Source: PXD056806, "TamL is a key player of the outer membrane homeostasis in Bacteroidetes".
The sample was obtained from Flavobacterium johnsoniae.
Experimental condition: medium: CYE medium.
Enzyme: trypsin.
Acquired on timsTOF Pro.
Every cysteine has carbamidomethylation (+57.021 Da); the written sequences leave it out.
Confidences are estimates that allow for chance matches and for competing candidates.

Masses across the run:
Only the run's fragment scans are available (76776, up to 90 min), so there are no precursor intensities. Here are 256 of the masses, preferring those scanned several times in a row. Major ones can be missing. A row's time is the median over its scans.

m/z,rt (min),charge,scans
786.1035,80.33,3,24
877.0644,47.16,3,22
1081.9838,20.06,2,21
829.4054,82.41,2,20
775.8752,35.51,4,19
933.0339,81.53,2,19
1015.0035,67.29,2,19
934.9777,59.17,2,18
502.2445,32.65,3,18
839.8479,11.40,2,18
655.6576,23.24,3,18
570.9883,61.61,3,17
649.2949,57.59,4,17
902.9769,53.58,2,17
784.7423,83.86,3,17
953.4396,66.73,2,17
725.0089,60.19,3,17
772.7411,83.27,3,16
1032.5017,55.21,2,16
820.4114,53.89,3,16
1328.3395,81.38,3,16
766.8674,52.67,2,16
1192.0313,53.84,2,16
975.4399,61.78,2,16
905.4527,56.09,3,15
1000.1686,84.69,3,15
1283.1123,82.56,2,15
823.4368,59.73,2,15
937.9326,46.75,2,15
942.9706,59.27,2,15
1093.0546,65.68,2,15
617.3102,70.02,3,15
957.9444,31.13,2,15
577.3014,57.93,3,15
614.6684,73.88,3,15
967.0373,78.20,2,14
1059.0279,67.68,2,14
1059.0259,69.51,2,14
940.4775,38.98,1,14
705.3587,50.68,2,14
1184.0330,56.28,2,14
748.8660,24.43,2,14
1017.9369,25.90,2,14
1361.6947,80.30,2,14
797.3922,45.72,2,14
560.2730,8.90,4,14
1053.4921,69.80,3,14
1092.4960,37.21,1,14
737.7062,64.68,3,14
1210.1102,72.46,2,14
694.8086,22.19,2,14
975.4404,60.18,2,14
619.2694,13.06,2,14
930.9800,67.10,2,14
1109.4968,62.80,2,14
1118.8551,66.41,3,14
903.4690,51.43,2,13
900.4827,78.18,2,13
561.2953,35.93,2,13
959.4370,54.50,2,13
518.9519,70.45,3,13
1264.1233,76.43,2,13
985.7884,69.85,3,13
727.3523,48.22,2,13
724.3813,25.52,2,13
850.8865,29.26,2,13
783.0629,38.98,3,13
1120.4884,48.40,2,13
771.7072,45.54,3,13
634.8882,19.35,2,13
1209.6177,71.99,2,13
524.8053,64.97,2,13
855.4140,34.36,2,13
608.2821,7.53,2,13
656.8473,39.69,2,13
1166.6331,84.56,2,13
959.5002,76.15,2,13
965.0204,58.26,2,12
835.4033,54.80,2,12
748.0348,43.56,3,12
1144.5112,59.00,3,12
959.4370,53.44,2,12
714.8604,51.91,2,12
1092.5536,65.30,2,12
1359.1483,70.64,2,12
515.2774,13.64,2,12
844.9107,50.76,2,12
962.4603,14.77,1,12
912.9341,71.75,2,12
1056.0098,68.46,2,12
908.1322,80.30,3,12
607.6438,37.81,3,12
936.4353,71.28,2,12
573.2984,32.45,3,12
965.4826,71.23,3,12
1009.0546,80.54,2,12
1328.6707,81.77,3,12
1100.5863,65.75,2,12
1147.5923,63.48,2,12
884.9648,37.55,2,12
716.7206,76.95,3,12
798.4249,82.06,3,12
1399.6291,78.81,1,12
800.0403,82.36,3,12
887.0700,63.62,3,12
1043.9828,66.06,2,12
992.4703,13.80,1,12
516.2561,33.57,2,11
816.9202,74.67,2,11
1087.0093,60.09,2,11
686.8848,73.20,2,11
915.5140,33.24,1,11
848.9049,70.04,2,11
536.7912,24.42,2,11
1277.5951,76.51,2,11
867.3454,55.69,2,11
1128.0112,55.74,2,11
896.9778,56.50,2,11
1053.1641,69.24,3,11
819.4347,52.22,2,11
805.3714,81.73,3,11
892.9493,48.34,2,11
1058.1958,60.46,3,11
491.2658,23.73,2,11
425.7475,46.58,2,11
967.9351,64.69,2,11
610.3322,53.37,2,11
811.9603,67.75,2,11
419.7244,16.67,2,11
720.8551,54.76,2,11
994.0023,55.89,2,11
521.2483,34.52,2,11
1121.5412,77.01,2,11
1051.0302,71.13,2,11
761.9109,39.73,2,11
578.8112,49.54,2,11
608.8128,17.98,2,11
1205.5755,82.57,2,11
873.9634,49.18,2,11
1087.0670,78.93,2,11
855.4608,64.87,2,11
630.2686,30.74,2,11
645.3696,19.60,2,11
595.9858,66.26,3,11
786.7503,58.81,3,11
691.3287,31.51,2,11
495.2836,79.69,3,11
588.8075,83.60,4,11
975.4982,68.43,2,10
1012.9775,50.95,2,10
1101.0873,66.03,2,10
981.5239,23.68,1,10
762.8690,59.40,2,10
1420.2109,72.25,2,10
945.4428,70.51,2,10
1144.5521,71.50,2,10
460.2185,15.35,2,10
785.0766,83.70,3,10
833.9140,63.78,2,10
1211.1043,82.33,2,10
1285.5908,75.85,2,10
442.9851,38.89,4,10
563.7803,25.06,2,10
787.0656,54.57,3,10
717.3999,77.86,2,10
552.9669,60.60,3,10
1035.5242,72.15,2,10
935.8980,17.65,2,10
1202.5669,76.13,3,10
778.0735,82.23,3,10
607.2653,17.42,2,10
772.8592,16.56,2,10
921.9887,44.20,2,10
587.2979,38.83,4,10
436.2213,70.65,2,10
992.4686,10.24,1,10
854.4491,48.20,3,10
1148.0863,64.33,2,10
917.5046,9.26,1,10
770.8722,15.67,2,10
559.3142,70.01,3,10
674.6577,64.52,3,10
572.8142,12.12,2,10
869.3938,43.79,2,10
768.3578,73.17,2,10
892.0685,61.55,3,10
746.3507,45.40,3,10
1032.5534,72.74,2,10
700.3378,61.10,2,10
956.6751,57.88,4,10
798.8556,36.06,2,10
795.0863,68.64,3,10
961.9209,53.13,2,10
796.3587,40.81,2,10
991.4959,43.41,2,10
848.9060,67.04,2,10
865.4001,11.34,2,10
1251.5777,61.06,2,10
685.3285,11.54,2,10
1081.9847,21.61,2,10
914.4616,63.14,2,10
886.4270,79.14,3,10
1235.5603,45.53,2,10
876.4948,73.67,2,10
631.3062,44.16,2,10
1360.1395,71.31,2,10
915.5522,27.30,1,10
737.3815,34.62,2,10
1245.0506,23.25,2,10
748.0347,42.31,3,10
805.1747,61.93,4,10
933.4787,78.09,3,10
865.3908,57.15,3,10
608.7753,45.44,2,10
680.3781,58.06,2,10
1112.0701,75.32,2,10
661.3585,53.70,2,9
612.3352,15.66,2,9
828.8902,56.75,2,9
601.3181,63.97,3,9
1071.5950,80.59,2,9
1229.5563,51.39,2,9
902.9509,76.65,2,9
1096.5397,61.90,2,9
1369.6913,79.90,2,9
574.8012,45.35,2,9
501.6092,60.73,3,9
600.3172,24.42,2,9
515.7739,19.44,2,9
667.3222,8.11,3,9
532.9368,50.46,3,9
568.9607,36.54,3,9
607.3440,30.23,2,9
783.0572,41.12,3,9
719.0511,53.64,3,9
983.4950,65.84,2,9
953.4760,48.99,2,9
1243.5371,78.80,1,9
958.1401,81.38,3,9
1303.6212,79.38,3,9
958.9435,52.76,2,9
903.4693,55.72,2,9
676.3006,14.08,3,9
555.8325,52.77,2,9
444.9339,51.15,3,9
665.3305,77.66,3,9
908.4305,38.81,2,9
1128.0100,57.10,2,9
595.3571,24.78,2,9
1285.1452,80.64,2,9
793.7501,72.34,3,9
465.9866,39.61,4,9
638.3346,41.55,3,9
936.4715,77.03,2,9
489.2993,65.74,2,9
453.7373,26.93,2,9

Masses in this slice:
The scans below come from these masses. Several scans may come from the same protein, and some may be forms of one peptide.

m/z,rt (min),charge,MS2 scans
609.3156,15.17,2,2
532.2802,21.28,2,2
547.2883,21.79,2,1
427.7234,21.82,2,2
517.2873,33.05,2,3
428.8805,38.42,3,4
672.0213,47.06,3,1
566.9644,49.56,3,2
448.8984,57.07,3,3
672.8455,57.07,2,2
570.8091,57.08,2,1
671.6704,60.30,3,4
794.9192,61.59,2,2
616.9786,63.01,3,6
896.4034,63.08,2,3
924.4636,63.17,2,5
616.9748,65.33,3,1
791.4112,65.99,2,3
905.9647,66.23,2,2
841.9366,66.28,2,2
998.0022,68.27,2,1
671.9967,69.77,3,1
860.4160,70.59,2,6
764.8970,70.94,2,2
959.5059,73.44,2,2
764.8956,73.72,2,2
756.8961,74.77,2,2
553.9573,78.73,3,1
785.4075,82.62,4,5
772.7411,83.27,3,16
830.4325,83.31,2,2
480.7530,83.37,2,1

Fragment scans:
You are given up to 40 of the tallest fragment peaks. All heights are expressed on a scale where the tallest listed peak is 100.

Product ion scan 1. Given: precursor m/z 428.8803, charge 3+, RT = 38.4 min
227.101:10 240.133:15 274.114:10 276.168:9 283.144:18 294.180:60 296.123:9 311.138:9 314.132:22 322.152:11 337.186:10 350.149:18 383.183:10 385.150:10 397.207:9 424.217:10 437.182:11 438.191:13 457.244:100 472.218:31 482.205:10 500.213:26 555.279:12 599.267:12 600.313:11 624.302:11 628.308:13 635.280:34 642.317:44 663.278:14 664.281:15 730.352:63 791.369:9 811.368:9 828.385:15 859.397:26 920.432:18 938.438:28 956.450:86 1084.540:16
Peptide matches: {"AEKPESWYFK": 0.99}
Protein: Outer membrane protein beta-barrel domain-containing protein (Fjoh_1311, A5FKD0)
Peak identities: y3 = 457.24, y7 = 956.45, y5 = 730.35, y2 = 294.18, b6 = 642.32, y7-H2O = 938.44, y6 = 859.40, PESW internal = 500.21, PES internal = 314.13, WY internal = 350.15, YF-CO internal = 283.14, y8 = 1084.54, b7 = 828.39, PESWY internal = 663.28, b5 = 555.28, b6-H2O = 624.30, WY-CO internal = 322.15, SWY internal = 437.18, PE internal = 227.10, YF internal = 311.14, y2-H2O = 276.17, PES-H2O internal = 296.12, b7-NH3 = 811.37

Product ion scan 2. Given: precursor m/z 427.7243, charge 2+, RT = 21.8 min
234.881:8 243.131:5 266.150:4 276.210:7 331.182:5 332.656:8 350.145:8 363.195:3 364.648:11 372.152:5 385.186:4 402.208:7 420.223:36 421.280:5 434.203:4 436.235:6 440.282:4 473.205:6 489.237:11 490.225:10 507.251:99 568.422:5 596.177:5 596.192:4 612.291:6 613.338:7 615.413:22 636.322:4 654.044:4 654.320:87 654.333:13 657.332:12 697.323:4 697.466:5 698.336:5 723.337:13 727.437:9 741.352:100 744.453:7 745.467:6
Peptide matches: {"LSFSGTSR": 0.99}
Protein: Iron complex outermembrane recepter protein (SAMN05444388_113106, A0A1M5UDH3)
Peak identities: y7 = 741.35, y5 = 507.25, y6 = 654.32, y4 = 420.22, y7-H2O = 723.34, y5-H2O = 489.24, y5-NH3 = 490.23, y4-H2O = 402.21, y3 = 363.20

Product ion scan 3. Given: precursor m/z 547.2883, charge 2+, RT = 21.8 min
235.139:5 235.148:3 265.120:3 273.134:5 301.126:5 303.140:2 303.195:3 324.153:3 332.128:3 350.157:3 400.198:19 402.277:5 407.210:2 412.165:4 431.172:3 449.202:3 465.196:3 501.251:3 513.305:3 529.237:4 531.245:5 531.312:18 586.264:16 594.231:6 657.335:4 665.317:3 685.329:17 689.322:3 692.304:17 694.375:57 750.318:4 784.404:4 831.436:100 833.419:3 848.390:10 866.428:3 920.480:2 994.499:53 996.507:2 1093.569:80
Peptide matches: {"VYHYEVGVK": 0.99}
Protein: Iron complex outermembrane recepter protein (SAMN05444388_113106, A0A1M5UDH3)
Peak identities: y7 = 831.44, precursor = 1093.57, y6 = 694.38, y8 = 994.50, b3 = 400.20, y5 = 531.31, b5 = 692.30, b7 = 848.39, HYEV internal = 529.24, YEVG internal = 449.20, y5-H2O = 513.31

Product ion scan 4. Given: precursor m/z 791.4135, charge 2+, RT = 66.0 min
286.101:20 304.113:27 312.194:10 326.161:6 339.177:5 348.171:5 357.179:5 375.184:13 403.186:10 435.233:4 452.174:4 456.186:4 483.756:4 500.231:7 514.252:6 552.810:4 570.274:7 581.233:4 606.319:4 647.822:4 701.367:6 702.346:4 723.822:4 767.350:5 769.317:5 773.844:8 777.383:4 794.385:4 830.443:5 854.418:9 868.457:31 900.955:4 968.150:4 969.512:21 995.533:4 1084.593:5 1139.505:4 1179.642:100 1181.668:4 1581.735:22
Peptide matches: {"TSDVPITPAGVYSFK": 0.90}
Protein: Outer membrane protein beta-barrel domain-containing protein (Fjoh_1311, A5FKD0)
Peak identities: y11 = 1179.64, y8 = 868.46, b3 = 304.11, y9 = 969.51, b3-H2O = 286.10, PIT internal = 312.19, b4 = 403.19, b5 = 500.23

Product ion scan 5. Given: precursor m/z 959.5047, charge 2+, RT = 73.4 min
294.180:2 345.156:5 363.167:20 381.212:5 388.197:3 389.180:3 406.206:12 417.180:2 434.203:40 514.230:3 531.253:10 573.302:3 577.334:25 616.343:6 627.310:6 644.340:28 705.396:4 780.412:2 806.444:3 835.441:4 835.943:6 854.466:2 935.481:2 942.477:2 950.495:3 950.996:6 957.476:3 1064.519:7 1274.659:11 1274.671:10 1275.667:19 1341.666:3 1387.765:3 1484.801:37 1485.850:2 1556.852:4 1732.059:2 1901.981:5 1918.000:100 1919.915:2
Peptide matches: {"FTNAPLPLEETGAPVSFK": 0.99}
Protein: Iron complex outermembrane recepter protein (SAMN05444388_113106, A0A1M5UDH3)
Peak identities: precursor = 1918.00, b4 = 434.20, y14 = 1484.80, b6 = 644.34, y5 = 577.33, b3 = 363.17, a4 = 406.21, y12 = 1274.66, b5 = 531.25, y10 = 1064.52, a6 = 616.34, b6-NH3 = 627.31, y16²⁺ M+1 = 835.94, precursor-NH3²⁺ = 951.00, b3-H2O = 345.16, y3 = 381.21, y16²⁺ = 835.44, y7 = 705.40, precursor-H2O²⁺ = 950.50, b5-NH3 = 514.23, y13 = 1387.77, y8 = 806.44, b13 = 1341.67, y9 = 935.48, b4-NH3 = 417.18, b8 = 854.47, y2 = 294.18

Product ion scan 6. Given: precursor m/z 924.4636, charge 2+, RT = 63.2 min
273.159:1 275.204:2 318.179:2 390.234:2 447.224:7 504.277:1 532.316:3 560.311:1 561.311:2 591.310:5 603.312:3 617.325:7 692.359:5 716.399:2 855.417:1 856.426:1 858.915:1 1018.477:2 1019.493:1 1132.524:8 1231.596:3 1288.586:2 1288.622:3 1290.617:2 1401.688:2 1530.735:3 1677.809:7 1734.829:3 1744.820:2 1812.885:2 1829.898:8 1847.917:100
Peptide matches: {"IGFELGVNYYTSNDKK": 0.99}
Protein: Outer membrane protein beta-barrel domain-containing protein (Fjoh_1311, A5FKD0)
Peak identities: precursor = 1847.92, y9 = 1132.52, b6 = 617.33, b4 = 447.22, y14 = 1677.81, y5 = 591.31, y6 = 692.36, y13 = 1530.74, y11 = 1288.62, y10 = 1231.60, y15 = 1734.83, a5 = 532.32, b7 = 716.40, y3 = 390.23, y8 = 1018.48, y12 = 1401.69, b3 = 318.18, y2 = 275.20, y15-H2O²⁺ = 858.92, b5 = 560.31, y7 = 855.42, y4 = 504.28

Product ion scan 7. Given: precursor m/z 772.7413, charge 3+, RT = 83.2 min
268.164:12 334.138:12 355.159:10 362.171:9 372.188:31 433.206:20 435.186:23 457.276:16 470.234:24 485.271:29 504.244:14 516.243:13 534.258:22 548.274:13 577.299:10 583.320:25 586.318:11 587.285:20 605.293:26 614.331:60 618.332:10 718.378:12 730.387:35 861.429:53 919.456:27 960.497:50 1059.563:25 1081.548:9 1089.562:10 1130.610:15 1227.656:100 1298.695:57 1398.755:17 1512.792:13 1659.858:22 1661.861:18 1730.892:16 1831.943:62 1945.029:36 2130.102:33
Peptide matches: {"SVGQITAFDVAPAVVMFLGEHK": 0.99}
Protein: Outer membrane protein beta-barrel domain-containing protein (Fjoh_1311, A5FKD0)
Peak identities: y11 = 1227.66, y17 = 1831.94, y11²⁺ = 614.33, y12 = 1298.70, y7 = 861.43, y8 = 960.50, y18 = 1945.03, y6 = 730.39, y20 = 2130.10, b4 = 372.19, b5 = 485.27, b9 = 919.46, y9 = 1059.56, y5 = 583.32, y4 = 470.23, TAFD internal = 435.19, y15 = 1659.86, AFDV internal = 433.21, y16 = 1730.89, a5 = 457.28, y10 = 1130.61, y14 = 1512.79, VAP internal = 268.16, AFD internal = 334.14, b6 = 586.32, b4-NH3 = 355.16, b11 = 1089.56, FDV internal = 362.17

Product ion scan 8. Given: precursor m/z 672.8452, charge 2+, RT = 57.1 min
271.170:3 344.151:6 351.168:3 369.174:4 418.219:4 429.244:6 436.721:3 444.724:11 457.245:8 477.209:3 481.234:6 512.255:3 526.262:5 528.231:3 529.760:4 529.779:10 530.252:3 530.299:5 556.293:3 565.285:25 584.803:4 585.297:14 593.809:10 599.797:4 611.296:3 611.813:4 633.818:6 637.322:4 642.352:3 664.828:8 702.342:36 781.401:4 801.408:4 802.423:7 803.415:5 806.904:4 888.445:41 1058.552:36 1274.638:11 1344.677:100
Peptide matches: {"ASQGLSVHFWGR": 0.99}
Protein: Iron complex outermembrane recepter protein (SAMN05444388_113106, A0A1M5UDH3)
Peak identities: precursor = 1344.68, y7 = 888.45, y5 = 702.34, y9 = 1058.55, y4 = 565.29, y10-NH3²⁺ = 585.30, y7²⁺ = 444.72, y10²⁺ = 593.81, y9²⁺ = 529.78, b5 = 457.25, b4 = 344.15, a5 = 429.24, b6-H2O = 526.26, y6 = 801.41, y3 = 418.22, y10-H2O²⁺ = 584.80, y11²⁺ = 637.32, HFWG internal = 528.23

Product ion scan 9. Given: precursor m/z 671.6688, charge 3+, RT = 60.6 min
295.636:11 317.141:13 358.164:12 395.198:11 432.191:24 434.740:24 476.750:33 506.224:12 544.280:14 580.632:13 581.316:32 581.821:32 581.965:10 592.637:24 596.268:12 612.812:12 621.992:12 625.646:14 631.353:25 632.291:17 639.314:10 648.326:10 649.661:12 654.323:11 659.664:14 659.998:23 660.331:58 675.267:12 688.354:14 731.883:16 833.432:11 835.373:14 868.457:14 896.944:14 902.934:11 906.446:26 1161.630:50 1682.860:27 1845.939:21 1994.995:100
Peptide matches: {"MAQTTSDVPITPAGVYSFK": 0.60}
Protein: Outer membrane protein beta-barrel domain-containing protein (Fjoh_1311, A5FKD0), if the peptide is right
Peak identities: y11-H2O = 1161.63, y9-NH3²⁺ = 476.75, y11-H2O²⁺ M+1 = 581.82, y11-H2O²⁺ = 581.32, y16 = 1682.86, y12-NH3²⁺ = 631.35, b4 = 432.19, y14-H2O²⁺ = 731.88, y8 = 868.46, y4 = 544.28, y16-NH3²⁺ = 833.43

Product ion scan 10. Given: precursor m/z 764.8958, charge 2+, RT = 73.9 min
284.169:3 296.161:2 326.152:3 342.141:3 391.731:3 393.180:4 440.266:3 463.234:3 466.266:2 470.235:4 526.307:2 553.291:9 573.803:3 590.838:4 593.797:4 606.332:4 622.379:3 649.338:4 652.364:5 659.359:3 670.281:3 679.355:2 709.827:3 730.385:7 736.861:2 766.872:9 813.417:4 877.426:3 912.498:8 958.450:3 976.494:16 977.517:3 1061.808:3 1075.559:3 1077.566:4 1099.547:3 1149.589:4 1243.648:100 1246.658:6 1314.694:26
Peptide matches: {"DVAPAVVM(ox)FLGEHK": 0.99}
Protein: Outer membrane protein beta-barrel domain-containing protein (Fjoh_1311, A5FKD0)
Peak identities: y11 = 1243.65, y12 = 1314.69, y8 = 976.49, b6 = 553.29, y8-CH4SO = 912.50, y6 = 730.39, b7 = 652.36, y12-NH3²⁺ = 649.34, y4 = 470.24, y2 = 284.17, y7 = 877.43, y9 = 1075.56, y10²⁺ = 573.80

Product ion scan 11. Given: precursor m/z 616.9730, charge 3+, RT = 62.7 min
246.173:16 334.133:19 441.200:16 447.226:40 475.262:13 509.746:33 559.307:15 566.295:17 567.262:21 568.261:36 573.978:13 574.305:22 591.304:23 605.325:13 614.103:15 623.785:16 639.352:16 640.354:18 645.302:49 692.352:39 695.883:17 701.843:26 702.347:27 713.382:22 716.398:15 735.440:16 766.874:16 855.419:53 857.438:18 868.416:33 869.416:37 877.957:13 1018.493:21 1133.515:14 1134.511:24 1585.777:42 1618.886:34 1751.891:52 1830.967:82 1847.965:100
Relative to scan 6, the neutral mass is about 0.98 Da heavier. Recurring here: that scan's b4, b7, y5, y6, y7 and y8. Shifted by that mass: scan 6's y9 to 1133.52.
Peptide matches: {"IGFELGVN(deam)YYTSNDKK": 0.99}
Protein: Outer membrane protein beta-barrel domain-containing protein (Fjoh_1311, A5FKD0)
Peak identities: y7 = 855.42, y11²⁺ = 645.30, b4 = 447.23, y6 = 692.35, y8²⁺ = 509.75, y15²⁺ = 868.42, y12²⁺ M+1 = 702.35, y12²⁺ = 701.84, y5 = 591.30, y9²⁺ = 567.26, y8 = 1018.49, b7 = 716.40, y9 = 1133.52

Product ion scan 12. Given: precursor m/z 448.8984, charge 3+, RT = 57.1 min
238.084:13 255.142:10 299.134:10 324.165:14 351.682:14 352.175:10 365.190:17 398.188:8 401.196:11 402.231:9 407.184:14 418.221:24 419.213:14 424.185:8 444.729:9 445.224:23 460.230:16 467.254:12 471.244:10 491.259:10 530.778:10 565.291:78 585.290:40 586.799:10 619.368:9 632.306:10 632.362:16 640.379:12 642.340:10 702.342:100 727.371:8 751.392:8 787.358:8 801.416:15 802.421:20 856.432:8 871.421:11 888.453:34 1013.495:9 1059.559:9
Same neutral mass as scan 8, at another charge and at about the same time. Recurring here: scan 8's y3, y4, y5, y6, y7 and y7²⁺.
Peptide matches: {"ASQGLSVHFWGR": 0.90}
Protein: Iron complex outermembrane recepter protein (SAMN05444388_113106, A0A1M5UDH3)
Peak identities: y5 = 702.34, y4 = 565.29, y10-NH3²⁺ = 585.29, y7 = 888.45, y3 = 418.22, y6 = 801.42, y5²⁺ = 351.68, y3-NH3 = 401.20, y7-NH3 = 871.42, y7²⁺ = 444.73

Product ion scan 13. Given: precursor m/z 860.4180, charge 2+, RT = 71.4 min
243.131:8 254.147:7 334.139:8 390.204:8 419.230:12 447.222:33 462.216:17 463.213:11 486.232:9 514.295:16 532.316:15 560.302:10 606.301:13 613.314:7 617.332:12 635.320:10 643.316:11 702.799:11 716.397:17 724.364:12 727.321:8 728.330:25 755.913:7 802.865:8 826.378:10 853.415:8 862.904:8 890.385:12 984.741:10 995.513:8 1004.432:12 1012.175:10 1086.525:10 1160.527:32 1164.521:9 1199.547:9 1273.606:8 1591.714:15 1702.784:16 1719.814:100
Against scan 6, this peptide measures about 128.09 Da lighter. Recurring here: scan 6's b4, b5, b6 and b7. Moved by the same mass: scan 6's y5 to 463.21 (y4 here), y7 to 727.32 (y6 here), y8 to 890.39 (y7 here), y9 to 1004.43 (y8 here), y11 to 1160.53 (y10 here).
Peptide matches: {"IGFELGVNYYTSNDK": 0.99}
Protein: Outer membrane protein beta-barrel domain-containing protein (Fjoh_1311, A5FKD0)
Peak identities: precursor = 1719.81, b4 = 447.22, y10 = 1160.53, b7 = 716.40, a5 = 532.32, b6 = 617.33, a4 = 419.23, y7 = 890.39, y8 = 1004.43, y4 = 463.21, b5 = 560.30, GFE internal = 334.14, FEL internal = 390.20, y11 = 1273.61, y6 = 727.32

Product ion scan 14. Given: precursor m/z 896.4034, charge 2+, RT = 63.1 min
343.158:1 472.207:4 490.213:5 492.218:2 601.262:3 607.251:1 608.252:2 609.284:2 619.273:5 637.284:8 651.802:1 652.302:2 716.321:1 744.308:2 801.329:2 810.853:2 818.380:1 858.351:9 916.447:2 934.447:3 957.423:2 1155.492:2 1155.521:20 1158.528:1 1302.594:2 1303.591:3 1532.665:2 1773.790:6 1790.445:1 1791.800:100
Peptide matches: {"TASTEFPTVGGHDAMDR": 0.99}
Protein: Outer membrane protein beta-barrel domain-containing protein (Fjoh_1311, A5FKD0)
Peak identities: precursor = 1791.80, y11 = 1155.52, y8 = 858.35, b6 = 637.28, b6-H2O = 619.27, b5 = 490.21, b5-H2O = 472.21, b9 = 934.45, y6 = 744.31, a6 = 609.28, y12 = 1302.59, y14 = 1532.67, y7 = 801.33, y4 = 492.22, y9 = 957.42, b9-H2O = 916.45, b4-H2O = 343.16, y5 = 607.25, y13²⁺ = 716.32, y12²⁺ = 651.80

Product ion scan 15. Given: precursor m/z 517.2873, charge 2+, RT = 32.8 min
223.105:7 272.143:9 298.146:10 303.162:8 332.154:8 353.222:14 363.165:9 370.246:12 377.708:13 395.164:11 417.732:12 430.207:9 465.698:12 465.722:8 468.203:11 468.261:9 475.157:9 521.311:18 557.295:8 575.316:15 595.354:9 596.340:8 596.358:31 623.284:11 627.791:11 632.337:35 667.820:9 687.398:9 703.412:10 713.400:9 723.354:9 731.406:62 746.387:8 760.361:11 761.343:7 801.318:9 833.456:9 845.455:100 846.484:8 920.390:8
Peptide matches: {"SYKPVGVNVA": 0.60}
Protein: Iron complex outermembrane recepter protein (SAMN05444388_113106, A0A1M5UDH3), if the peptide is right
Peak identities: b8 = 845.46, b7 = 731.41, b6 = 632.34, b5 = 575.32, a7 = 703.41, b7-H2O = 713.40, y3 = 303.16, a2 = 223.11

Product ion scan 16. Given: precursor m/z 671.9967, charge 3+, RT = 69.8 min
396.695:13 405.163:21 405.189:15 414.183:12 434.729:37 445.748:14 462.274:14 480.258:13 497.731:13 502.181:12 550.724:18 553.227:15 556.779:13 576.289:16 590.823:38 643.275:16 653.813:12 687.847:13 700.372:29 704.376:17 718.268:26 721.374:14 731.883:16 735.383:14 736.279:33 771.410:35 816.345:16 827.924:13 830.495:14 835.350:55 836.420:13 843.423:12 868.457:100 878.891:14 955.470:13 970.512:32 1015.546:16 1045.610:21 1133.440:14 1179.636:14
Peptide matches: {"MAQ(deam)TTSDVPITPAGVYSFK": 0.45}
Protein: Outer membrane protein beta-barrel domain-containing protein (Fjoh_1311, A5FKD0), if the peptide is right
Peak identities: y8 = 868.46, b8 = 835.35, y8²⁺ = 434.73, y7 = 771.41, b7 = 736.28, y6 = 700.37, b7-H2O = 718.27, TTSD internal = 405.16, y14-H2O²⁺ = 731.88, y11 = 1179.64

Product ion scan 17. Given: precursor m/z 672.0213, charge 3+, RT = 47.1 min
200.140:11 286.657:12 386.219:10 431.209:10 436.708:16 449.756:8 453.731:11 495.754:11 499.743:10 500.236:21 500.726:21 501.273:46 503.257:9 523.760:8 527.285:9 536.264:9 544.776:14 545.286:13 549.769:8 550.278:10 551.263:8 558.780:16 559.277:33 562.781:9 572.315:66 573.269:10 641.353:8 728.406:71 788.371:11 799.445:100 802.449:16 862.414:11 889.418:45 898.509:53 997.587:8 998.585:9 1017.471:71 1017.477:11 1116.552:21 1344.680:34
Peptide matches: {"TQRPDGYAQVVAGVAPTQR": 0.90}
Protein: Iron complex outermembrane recepter protein (SAMN05444388_113106, A0A1M5UDH3)
Peak identities: y8 = 799.45, y7 = 728.41, y5 = 572.32, y9 = 898.51, y4 = 501.27, b8 = 889.42, b9-H2O²⁺ = 500.24, b9-NH3²⁺ = 500.73, b10 = 1116.55, b10²⁺ = 558.78, y5²⁺ = 286.66, b9 = 1017.48, b3 = 386.22, y10 M+1 = 998.59, y9²⁺ = 449.76, y10 = 997.59, b10-H2O²⁺ = 549.77

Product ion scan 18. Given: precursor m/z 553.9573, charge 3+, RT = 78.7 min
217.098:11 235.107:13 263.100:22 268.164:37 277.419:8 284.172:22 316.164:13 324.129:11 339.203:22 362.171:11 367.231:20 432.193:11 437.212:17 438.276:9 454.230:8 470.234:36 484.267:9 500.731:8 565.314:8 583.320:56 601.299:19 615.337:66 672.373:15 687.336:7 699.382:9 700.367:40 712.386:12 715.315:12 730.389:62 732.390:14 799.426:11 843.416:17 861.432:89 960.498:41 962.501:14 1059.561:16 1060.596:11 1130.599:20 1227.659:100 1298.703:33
Against scan 7, this peptide measures about 656.35 Da lighter. Shared peaks include that scan's y5, y6, y7, y8, y9, y10, y11 and y12. Moved by the same mass: that scan's b9 to 263.10 (b2 here).
Peptide matches: {"FDVAPAVVMFLGEHK": 0.99}
Protein: Outer membrane protein beta-barrel domain-containing protein (Fjoh_1311, A5FKD0)
Peak identities: y11 = 1227.66, y7 = 861.43, y6 = 730.39, y5 = 583.32, y8 = 960.50, b7 = 700.37, VAP internal = 268.16, y4 = 470.23, y12 = 1298.70, b2 = 263.10, y2 = 284.17, VAPA internal = 339.20, y10 = 1130.60, b6 = 601.30, y7-H2O = 843.42, LGEH internal = 437.21, y9 = 1059.56, a7 = 672.37, a2 = 235.11, y6-H2O = 712.39, GEH internal = 324.13, b3 = 362.17, b8 = 799.43, y13²⁺ = 699.38, y5-H2O = 565.31

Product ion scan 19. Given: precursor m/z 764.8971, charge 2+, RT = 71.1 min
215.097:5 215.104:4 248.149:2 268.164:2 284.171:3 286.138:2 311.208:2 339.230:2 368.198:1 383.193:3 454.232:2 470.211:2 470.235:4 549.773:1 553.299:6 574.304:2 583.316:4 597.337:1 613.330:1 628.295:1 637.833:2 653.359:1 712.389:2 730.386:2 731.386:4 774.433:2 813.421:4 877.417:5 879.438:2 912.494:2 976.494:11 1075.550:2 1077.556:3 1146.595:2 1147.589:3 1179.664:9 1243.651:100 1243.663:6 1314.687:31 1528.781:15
Same precursor as scan 10, but 3 min earlier. Shared peaks include scan 10's y2, y4, y6, y7, y8, y9, y11 and y12.
Peptide matches: {"DVAPAVVM(ox)FLGEHK": 0.99}
Protein: Outer membrane protein beta-barrel domain-containing protein (Fjoh_1311, A5FKD0)
Peak identities: y11 = 1243.65, y12 = 1314.69, precursor = 1528.78, y8 = 976.49, b6 = 553.30, y7 = 877.42, b2 = 215.10, y4 = 470.24, y5 = 583.32, y7-CH4SO = 813.42, b4 = 383.19, y2 = 284.17, y10 M+1 = 1147.59, y6 = 730.39, y8-CH4SO = 912.49, b3 = 286.14, VAP internal = 268.16, b5 = 454.23, y10 = 1146.60, y6-H2O = 712.39, y9 = 1075.55, y11-H2O²⁺ = 613.33

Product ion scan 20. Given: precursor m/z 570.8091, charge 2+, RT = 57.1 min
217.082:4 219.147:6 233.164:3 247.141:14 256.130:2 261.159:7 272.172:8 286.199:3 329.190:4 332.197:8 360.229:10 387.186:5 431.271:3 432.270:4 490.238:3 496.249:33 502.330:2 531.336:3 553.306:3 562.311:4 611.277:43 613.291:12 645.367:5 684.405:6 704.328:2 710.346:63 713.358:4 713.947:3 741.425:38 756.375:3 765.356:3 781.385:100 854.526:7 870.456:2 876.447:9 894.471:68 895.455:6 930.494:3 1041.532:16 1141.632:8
Peptide matches: {"VFLAVDSYAR": 0.99}
Protein: Iron complex outermembrane recepter protein (SAMN05444388_113106, A0A1M5UDH3)
Peak identities: y7 = 781.39, y8 = 894.47, y6 = 710.35, y5 = 611.28, y4 = 496.25, y9 = 1041.53, b2 = 247.14, b3 = 360.23, y8-H2O = 876.45, FLA internal = 332.20, FL internal = 261.16, a2 = 219.15, b8 = 895.46, b6 = 645.37, FL-CO internal = 233.16, b4 = 431.27

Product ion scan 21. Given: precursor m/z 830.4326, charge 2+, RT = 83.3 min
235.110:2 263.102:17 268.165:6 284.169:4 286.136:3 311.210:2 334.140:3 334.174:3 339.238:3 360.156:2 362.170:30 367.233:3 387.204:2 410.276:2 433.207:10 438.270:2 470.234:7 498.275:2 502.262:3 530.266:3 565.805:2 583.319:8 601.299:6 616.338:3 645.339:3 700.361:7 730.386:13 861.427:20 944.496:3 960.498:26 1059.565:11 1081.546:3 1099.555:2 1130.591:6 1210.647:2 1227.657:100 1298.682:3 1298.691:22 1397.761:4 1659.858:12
The same neutral mass as scan 18, in a different charge state, but 5 min later. Recurring here: scan 18's y5, y6, y7, y8, y9, y10, y11 and y12.
Peptide matches: {"FDVAPAVVMFLGEHK": 0.99}
Protein: Outer membrane protein beta-barrel domain-containing protein (Fjoh_1311, A5FKD0)
Peak identities: y11 = 1227.66, b3 = 362.17, y8 = 960.50, y12 = 1298.69, y7 = 861.43, b2 = 263.10, y6 = 730.39, precursor = 1659.86, y9 = 1059.57, b4 = 433.21, y5 = 583.32, b7 = 700.36, y4 = 470.23, y10 = 1130.59, b6 = 601.30, VAP internal = 268.17, y13 = 1397.76, y2 = 284.17, b5 = 530.27, PAVVMF internal = 645.34, PAVV internal = 367.23, a5 = 502.26, a3 = 334.17, y10²⁺ = 565.81, a2 = 235.11, PAVVM internal = 498.28

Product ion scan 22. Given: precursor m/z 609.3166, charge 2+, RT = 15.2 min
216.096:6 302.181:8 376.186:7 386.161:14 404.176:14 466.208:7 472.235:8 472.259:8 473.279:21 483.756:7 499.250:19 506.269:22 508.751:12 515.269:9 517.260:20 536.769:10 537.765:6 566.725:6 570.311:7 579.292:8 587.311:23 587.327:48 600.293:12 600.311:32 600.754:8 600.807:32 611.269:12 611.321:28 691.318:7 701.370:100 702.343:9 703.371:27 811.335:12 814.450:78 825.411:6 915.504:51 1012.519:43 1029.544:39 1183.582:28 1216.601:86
Peptide matches: {"STNTLNNQGIR": 0.99}
Protein: Iron complex outermembrane recepter protein (SAMN05444388_113106, A0A1M5UDH3)
Peak identities: y6 = 701.37, y7 = 814.45, y8 = 915.50, y5 = 587.33, y9-NH3 = 1012.52, y9 = 1029.54, precursor-NH3²⁺ = 600.81, precursor-H2O²⁺ = 600.31, y9-H2O²⁺ = 506.27, y4 = 473.28, b5 = 517.26, b5-H2O = 499.25, b4-H2O = 386.16, b4 = 404.18, y9²⁺ = 515.27, TN internal = 216.10

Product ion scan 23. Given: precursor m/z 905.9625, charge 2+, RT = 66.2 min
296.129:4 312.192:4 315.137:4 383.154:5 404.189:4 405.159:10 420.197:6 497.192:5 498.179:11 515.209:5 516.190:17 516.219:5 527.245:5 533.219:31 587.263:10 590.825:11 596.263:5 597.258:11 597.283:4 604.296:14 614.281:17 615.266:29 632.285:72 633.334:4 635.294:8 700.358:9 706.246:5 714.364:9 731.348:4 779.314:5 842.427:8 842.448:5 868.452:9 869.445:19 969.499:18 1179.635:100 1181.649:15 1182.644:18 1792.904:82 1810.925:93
Compared with scan 4, this peptide measures about 229.10 Da heavier. Recurring here: scan 4's y8, y9 and y11. Moved by the same mass: that scan's b3 to 533.22 (b5 here), b4 to 632.29 (b6 here).
Peptide matches: {"QTTSDVPITPAGVYSFK": 0.90}
Protein: Outer membrane protein beta-barrel domain-containing protein (Fjoh_1311, A5FKD0)
Peak identities: y11 = 1179.64, b6 = 632.29, b5 = 533.22, y9 = 969.50, b6-H2O = 614.28, b5-NH3 = 516.19, TTSD internal = 405.16, y8 = 868.45, y6 = 700.36, b8 = 842.43, b5-H2O = 515.21, y4-NH3 = 527.25, PIT internal = 312.19

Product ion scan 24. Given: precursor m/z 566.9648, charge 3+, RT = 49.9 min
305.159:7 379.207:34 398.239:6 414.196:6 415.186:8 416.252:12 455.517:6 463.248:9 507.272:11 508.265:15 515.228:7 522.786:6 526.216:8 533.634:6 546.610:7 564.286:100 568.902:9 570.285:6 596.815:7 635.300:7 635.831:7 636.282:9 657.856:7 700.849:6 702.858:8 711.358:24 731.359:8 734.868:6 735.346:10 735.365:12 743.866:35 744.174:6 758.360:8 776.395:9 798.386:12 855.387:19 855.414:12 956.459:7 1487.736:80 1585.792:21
Peptide matches: {"LVSEKSVTGSFGQGFR": 0.99}
Protein: Outer membrane protein beta-barrel domain-containing protein (Fjoh_1311, A5FKD0)
Peak identities: y5 = 564.29, y14²⁺ = 743.87, y3 = 379.21, y6 = 711.36, y15 = 1585.79, y8 = 855.41, KSVT internal = 416.25, y7 = 798.39, y4 = 507.27, y14-NH3²⁺ = 735.35, y12²⁺ = 635.83, y9 = 956.46, y2-NH3 = 305.16, b12²⁺ = 596.82, y14-H2O²⁺ = 734.87

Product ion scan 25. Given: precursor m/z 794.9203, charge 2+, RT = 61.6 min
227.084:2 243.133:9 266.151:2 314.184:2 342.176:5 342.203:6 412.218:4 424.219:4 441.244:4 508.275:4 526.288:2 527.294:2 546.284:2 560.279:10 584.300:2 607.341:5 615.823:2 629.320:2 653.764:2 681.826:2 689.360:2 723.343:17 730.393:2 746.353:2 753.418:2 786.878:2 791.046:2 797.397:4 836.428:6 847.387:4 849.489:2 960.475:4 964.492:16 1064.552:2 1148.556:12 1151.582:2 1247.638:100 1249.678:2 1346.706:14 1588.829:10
Peptide matches: {"ELVPSVQLYSSNPR": 0.99}
Protein: Iron complex outermembrane recepter protein (SAMN05444388_113106, A0A1M5UDH3)
Peak identities: y11 = 1247.64, y6 = 723.34, y8 = 964.49, y12 = 1346.71, precursor = 1588.83, y5 = 560.28, b2 = 243.13, y7 = 836.43, b3 = 342.20, b6-H2O = 607.34, PSVQ internal = 412.22, b5-H2O = 508.28, b7 = 753.42, b5 = 526.29, y13²⁺ = 730.39
Likely interfering peptide: GGLNVSTLTNIDDNR (2+), giving b4 = 342.18, b5 = 441.24, y7 = 847.39, y8 = 960.48, y10 = 1148.56

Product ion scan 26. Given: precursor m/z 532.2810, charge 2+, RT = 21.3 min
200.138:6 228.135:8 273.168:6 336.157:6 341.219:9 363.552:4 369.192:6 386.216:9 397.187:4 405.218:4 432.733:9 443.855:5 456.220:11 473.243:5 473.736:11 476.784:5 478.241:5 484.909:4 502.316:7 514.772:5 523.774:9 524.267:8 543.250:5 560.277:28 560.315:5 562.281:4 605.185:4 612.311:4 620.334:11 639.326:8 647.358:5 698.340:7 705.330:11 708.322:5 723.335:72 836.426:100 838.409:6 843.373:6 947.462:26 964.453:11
Relative to scan 25, this peptide measures about 525.28 Da lighter. Shared peaks include that scan's y5, y6 and y7. Shifted by that mass: scan 25's b7 to 228.14 (b2 here).
Peptide matches: {"VQLYSSNPR": 0.99}
Protein: Iron complex outermembrane recepter protein (SAMN05444388_113106, A0A1M5UDH3)
Peak identities: y7 = 836.43, y6 = 723.34, y5 = 560.28, y8-NH3 = 947.46, y4-NH3 = 456.22, y8-H2O²⁺ = 473.74, y6-H2O = 705.33, precursor-NH3²⁺ = 523.77, b3 = 341.22, y3 = 386.22, b2 = 228.14, a2 = 200.14, y3-NH3 = 369.19, y4 = 473.24, y5-NH3 = 543.25

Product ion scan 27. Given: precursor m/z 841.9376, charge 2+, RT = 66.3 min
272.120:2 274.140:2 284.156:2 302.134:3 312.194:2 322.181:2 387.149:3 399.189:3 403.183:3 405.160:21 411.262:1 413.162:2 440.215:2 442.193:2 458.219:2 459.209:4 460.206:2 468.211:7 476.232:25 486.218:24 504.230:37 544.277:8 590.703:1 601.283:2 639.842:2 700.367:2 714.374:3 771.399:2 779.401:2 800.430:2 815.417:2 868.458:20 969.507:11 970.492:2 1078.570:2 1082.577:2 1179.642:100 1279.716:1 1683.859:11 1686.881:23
Relative to scan 4, the neutral mass is about 101.05 Da heavier. Shared peaks include that scan's y8, y9 and y11. Shifted by that mass: that scan's b3 to 405.16 (b4 here), b4 to 504.23 (b5 here), b5 to 601.28 (b6 here).
Peptide matches: {"TTSDVPITPAGVYSFK": 0.99}
Protein: Outer membrane protein beta-barrel domain-containing protein (Fjoh_1311, A5FKD0)
Peak identities: y11 = 1179.64, b5 = 504.23, a5 = 476.23, b5-H2O = 486.22, b4 = 405.16, y8 = 868.46, y9 = 969.51, y4 = 544.28, b4-H2O = 387.15, SDV internal = 302.13, b7 = 714.37, TSDV internal = 403.18, SDVP internal = 399.19, y6 = 700.37, y7 = 771.40, b6 = 601.28, b8 = 815.42, PIT internal = 312.19, VPIT internal = 411.26

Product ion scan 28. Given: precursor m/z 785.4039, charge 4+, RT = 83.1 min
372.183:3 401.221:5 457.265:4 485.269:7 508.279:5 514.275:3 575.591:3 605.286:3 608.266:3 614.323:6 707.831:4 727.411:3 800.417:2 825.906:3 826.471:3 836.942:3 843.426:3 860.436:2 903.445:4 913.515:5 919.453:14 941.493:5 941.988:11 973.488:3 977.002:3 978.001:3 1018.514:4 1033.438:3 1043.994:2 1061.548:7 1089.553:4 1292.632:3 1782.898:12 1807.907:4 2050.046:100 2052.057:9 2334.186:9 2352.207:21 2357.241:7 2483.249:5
Against scan 7, the neutral mass is about 822.38 Da heavier. Recurring here: that scan's b4, b5, b9 and b11. Shifted by that mass: scan 7's y4 to 1292.63 (y11 here), y8 to 1782.90 (y15 here), y11 to 2050.05 (y18 here).
Peptide matches: {"SVGQITAFDVAPAVVMFLGEHKGFEPYTK": 0.90}
Protein: Outer membrane protein beta-barrel domain-containing protein (Fjoh_1311, A5FKD0)
Peak identities: y18 = 2050.05, b9 = 919.45, y15 = 1782.90, b5 = 485.27, y4 = 508.28, AVVM internal = 401.22, y16²⁺ = 941.49, b11 = 1089.55, b10 = 1018.51, y11 = 1292.63, y17²⁺ = 977.00, b4 = 372.18

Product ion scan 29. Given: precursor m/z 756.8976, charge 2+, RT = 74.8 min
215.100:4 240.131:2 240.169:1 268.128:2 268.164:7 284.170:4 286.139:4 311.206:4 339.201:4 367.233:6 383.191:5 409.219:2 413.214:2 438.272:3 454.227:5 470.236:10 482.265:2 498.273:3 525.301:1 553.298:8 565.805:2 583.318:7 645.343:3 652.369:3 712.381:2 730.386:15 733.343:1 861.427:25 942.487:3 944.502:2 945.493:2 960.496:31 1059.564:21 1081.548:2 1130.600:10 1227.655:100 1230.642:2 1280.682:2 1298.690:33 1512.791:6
Relative to scan 10, this peptide measures about 16.00 Da lighter. The peaks in common include that scan's b6, b7, y2, y4 and y6. Shifted by that mass, divided by the ion's charge: scan 10's y7 to 861.43, y8 to 960.50, y9 to 1059.56, y10²⁺ to 565.81, y11 to 1227.66.
Peptide matches: {"DVAPAVVMFLGEHK": 0.99}
Protein: Outer membrane protein beta-barrel domain-containing protein (Fjoh_1311, A5FKD0)
Peak identities: y11 = 1227.66, y12 = 1298.69, y8 = 960.50, y7 = 861.43, y9 = 1059.56, y6 = 730.39, y4 = 470.24, y10 = 1130.60, b6 = 553.30, y5 = 583.32, VAP internal = 268.16, precursor = 1512.79, PAVV internal = 367.23, b5 = 454.23, b4 = 383.19, y2 = 284.17, b2 = 215.10, b3 = 286.14, VAPA internal = 339.20, b7 = 652.37, y8-H2O = 942.49, PAVVMF internal = 645.34, PAVVM internal = 498.27, y6-H2O = 712.38, y12-H2O = 1280.68, b3-H2O = 268.13, y10²⁺ = 565.81, y3 = 413.21, a6 = 525.30

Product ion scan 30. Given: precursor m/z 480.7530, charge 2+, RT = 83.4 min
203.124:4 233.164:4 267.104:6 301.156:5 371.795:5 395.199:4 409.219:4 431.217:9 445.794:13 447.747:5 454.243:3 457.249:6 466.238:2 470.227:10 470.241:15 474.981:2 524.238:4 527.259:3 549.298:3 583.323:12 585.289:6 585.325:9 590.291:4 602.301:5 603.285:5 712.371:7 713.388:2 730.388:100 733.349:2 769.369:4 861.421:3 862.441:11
Relative to scan 29, this peptide measures about 552.29 Da lighter. The peaks in common include scan 29's y4, y5, y6 and y7.
Peptide matches: {"VMFLGEHK": 0.98}
Protein: Outer membrane protein beta-barrel domain-containing protein (Fjoh_1311, A5FKD0)
Peak identities: y6 = 730.39, y4 = 470.24, y5 = 583.32, y7²⁺ = 431.22, y6-H2O = 712.37, a2 = 203.12, y3-H2O = 395.20, y7 = 861.42

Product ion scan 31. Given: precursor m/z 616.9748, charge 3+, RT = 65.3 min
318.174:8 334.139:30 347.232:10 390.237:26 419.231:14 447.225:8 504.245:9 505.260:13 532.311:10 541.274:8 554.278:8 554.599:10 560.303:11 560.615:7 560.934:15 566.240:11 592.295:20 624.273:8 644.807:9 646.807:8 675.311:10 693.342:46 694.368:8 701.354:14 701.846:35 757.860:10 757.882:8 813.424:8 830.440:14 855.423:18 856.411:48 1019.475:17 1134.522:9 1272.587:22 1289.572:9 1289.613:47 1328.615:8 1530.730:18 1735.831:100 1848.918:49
Against scan 6, this peptide measures about 0.99 Da heavier. The peaks in common include scan 6's b4, b5 and y3. Shifted by that mass: that scan's y4 to 505.26, y5 to 592.30, y6 to 693.34, y7 to 856.41, y8 to 1019.48.
Peptide matches: {"IGFELGVNYYTSN(deam)DKK": 0.98}
Protein: Outer membrane protein beta-barrel domain-containing protein (Fjoh_1311, A5FKD0)
Peak identities: y15 = 1735.83, precursor = 1848.92, y7 = 856.41, y11 = 1289.61, y6 = 693.34, y12²⁺ = 701.85, GFE internal = 334.14, y3 = 390.24, y11-NH3 = 1272.59, y5 = 592.30, y8 = 1019.48, a4 = 419.23, b8 = 830.44, y4 = 505.26, b5 = 560.30, a5 = 532.31, y13-NH3²⁺ = 757.86, b8-NH3 = 813.42, b4 = 447.23

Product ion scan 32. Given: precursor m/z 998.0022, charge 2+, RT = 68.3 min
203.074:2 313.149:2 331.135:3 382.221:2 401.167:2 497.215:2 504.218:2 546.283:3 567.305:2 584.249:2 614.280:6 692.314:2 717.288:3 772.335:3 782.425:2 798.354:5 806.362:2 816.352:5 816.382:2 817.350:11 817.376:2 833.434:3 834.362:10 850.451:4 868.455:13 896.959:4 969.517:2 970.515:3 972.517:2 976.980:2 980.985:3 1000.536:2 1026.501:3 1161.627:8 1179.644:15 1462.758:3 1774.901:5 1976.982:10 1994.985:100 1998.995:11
Peptide matches: {"MAQT(-h2o)TSDVPITPAGVYSFK": 0.15, "MAQTT(-h2o)SDVPITPAGVYSFK": 0.15, "MAQTTS(-h2o)DVPITPAGVYSFK": 0.05}
The site of the modification is ambiguous.
Protein: Outer membrane protein beta-barrel domain-containing protein (Fjoh_1311, A5FKD0), if the peptide is right
Peak identities (top candidate): precursor = 1994.99, y11 = 1179.64, y8 = 868.46, y11-H2O = 1161.63, b8-H2O = 798.35, b8 = 816.35, y17-H2O = 1774.90, y17²⁺ = 896.96, y8-H2O = 850.45, b7 = 717.29, y14-H2O = 1462.76, b10 = 1026.50, b6-H2O = 584.25, b5-H2O = 497.22, y9 = 969.52, QT(-h2o)T internal = 313.15

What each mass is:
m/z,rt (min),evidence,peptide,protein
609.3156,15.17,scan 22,STNTLNNQGIR,Iron complex outermembrane recepter protein (A0A1M5UDH3)
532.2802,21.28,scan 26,VQLYSSNPR,Iron complex outermembrane recepter protein (A0A1M5UDH3)
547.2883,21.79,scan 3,VYHYEVGVK,Iron complex outermembrane recepter protein (A0A1M5UDH3)
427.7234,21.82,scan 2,LSFSGTSR,Iron complex outermembrane recepter protein (A0A1M5UDH3)
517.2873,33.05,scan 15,SYKPVGVNVA (uncertain),"Iron complex outermembrane recepter protein (A0A1M5UDH3), if the peptide is right"
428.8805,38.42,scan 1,AEKPESWYFK,Outer membrane protein beta-barrel domain-containing protein (A5FKD0)
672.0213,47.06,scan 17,TQRPDGYAQVVAGVAPTQR,Iron complex outermembrane recepter protein (A0A1M5UDH3)
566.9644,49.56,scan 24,LVSEKSVTGSFGQGFR,Outer membrane protein beta-barrel domain-containing protein (A5FKD0)
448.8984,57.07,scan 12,ASQGLSVHFWGR,Iron complex outermembrane recepter protein (A0A1M5UDH3)
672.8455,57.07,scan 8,ASQGLSVHFWGR,Iron complex outermembrane recepter protein (A0A1M5UDH3)
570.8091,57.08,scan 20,VFLAVDSYAR,Iron complex outermembrane recepter protein (A0A1M5UDH3)
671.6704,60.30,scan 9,MAQTTSDVPITPAGVYSFK (uncertain),"Outer membrane protein beta-barrel domain-containing protein (A5FKD0), if the peptide is right"
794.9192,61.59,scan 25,ELVPSVQLYSSNPR,Iron complex outermembrane recepter protein (A0A1M5UDH3)
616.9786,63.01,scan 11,IGFELGVN(deam)YYTSNDKK,Outer membrane protein beta-barrel domain-containing protein (A5FKD0)
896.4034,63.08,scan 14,TASTEFPTVGGHDAMDR,Outer membrane protein beta-barrel domain-containing protein (A5FKD0)
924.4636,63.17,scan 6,IGFELGVNYYTSNDKK,Outer membrane protein beta-barrel domain-containing protein (A5FKD0)
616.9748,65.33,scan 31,IGFELGVNYYTSN(deam)DKK,Outer membrane protein beta-barrel domain-containing protein (A5FKD0)
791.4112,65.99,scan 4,TSDVPITPAGVYSFK,Outer membrane protein beta-barrel domain-containing protein (A5FKD0)
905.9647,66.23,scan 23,QTTSDVPITPAGVYSFK,Outer membrane protein beta-barrel domain-containing protein (A5FKD0)
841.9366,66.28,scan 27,TTSDVPITPAGVYSFK,Outer membrane protein beta-barrel domain-containing protein (A5FKD0)
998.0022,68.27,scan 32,MAQT(-h2o)TSDVPITPAGVYSFK (only a guess),"Outer membrane protein beta-barrel domain-containing protein (A5FKD0), if the peptide is right"
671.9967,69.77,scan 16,MAQ(deam)TTSDVPITPAGVYSFK (only a guess),"Outer membrane protein beta-barrel domain-containing protein (A5FKD0), if the peptide is right"
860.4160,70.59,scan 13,IGFELGVNYYTSNDK,Outer membrane protein beta-barrel domain-containing protein (A5FKD0)
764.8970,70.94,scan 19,DVAPAVVM(ox)FLGEHK,Outer membrane protein beta-barrel domain-containing protein (A5FKD0)
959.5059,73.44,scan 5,FTNAPLPLEETGAPVSFK,Iron complex outermembrane recepter protein (A0A1M5UDH3)
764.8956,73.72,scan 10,DVAPAVVM(ox)FLGEHK,Outer membrane protein beta-barrel domain-containing protein (A5FKD0)
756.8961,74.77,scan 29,DVAPAVVMFLGEHK,Outer membrane protein beta-barrel domain-containing protein (A5FKD0)
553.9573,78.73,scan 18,FDVAPAVVMFLGEHK,Outer membrane protein beta-barrel domain-containing protein (A5FKD0)
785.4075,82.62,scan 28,SVGQITAFDVAPAVVMFLGEHKGFEPYTK,Outer membrane protein beta-barrel domain-containing protein (A5FKD0)
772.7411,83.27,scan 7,SVGQITAFDVAPAVVMFLGEHK,Outer membrane protein beta-barrel domain-containing protein (A5FKD0)
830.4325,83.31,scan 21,FDVAPAVVMFLGEHK,Outer membrane protein beta-barrel domain-containing protein (A5FKD0)
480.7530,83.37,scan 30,VMFLGEHK,Outer membrane protein beta-barrel domain-containing protein (A5FKD0)

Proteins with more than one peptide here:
- Scans 1, 4, 6, 7, 10, 11, 13, 14, 18, 19, 21, 23, 24, 27, 28, 29, 30 and 31: 13 peptides of Outer membrane protein beta-barrel domain-containing protein (Fjoh_1311, A5FKD0). These scans cover residues 24-33, 42-58, 65-80, 93-108 and 111-156 of its 308 residues. Scans 9, 16 and 32 may belong here too.
- Scans 2, 3, 5, 8, 12, 17, 20, 22, 25 and 26: 9 peptides of Iron complex outermembrane recepter protein (SAMN05444388_113106, A0A1M5UDH3). These scans cover residues 145-158, 270-277, 289-299, 320-338, 625-633, 709-726, 760-769 and 798-809 of its 848 residues. Scan 15 may belong here too.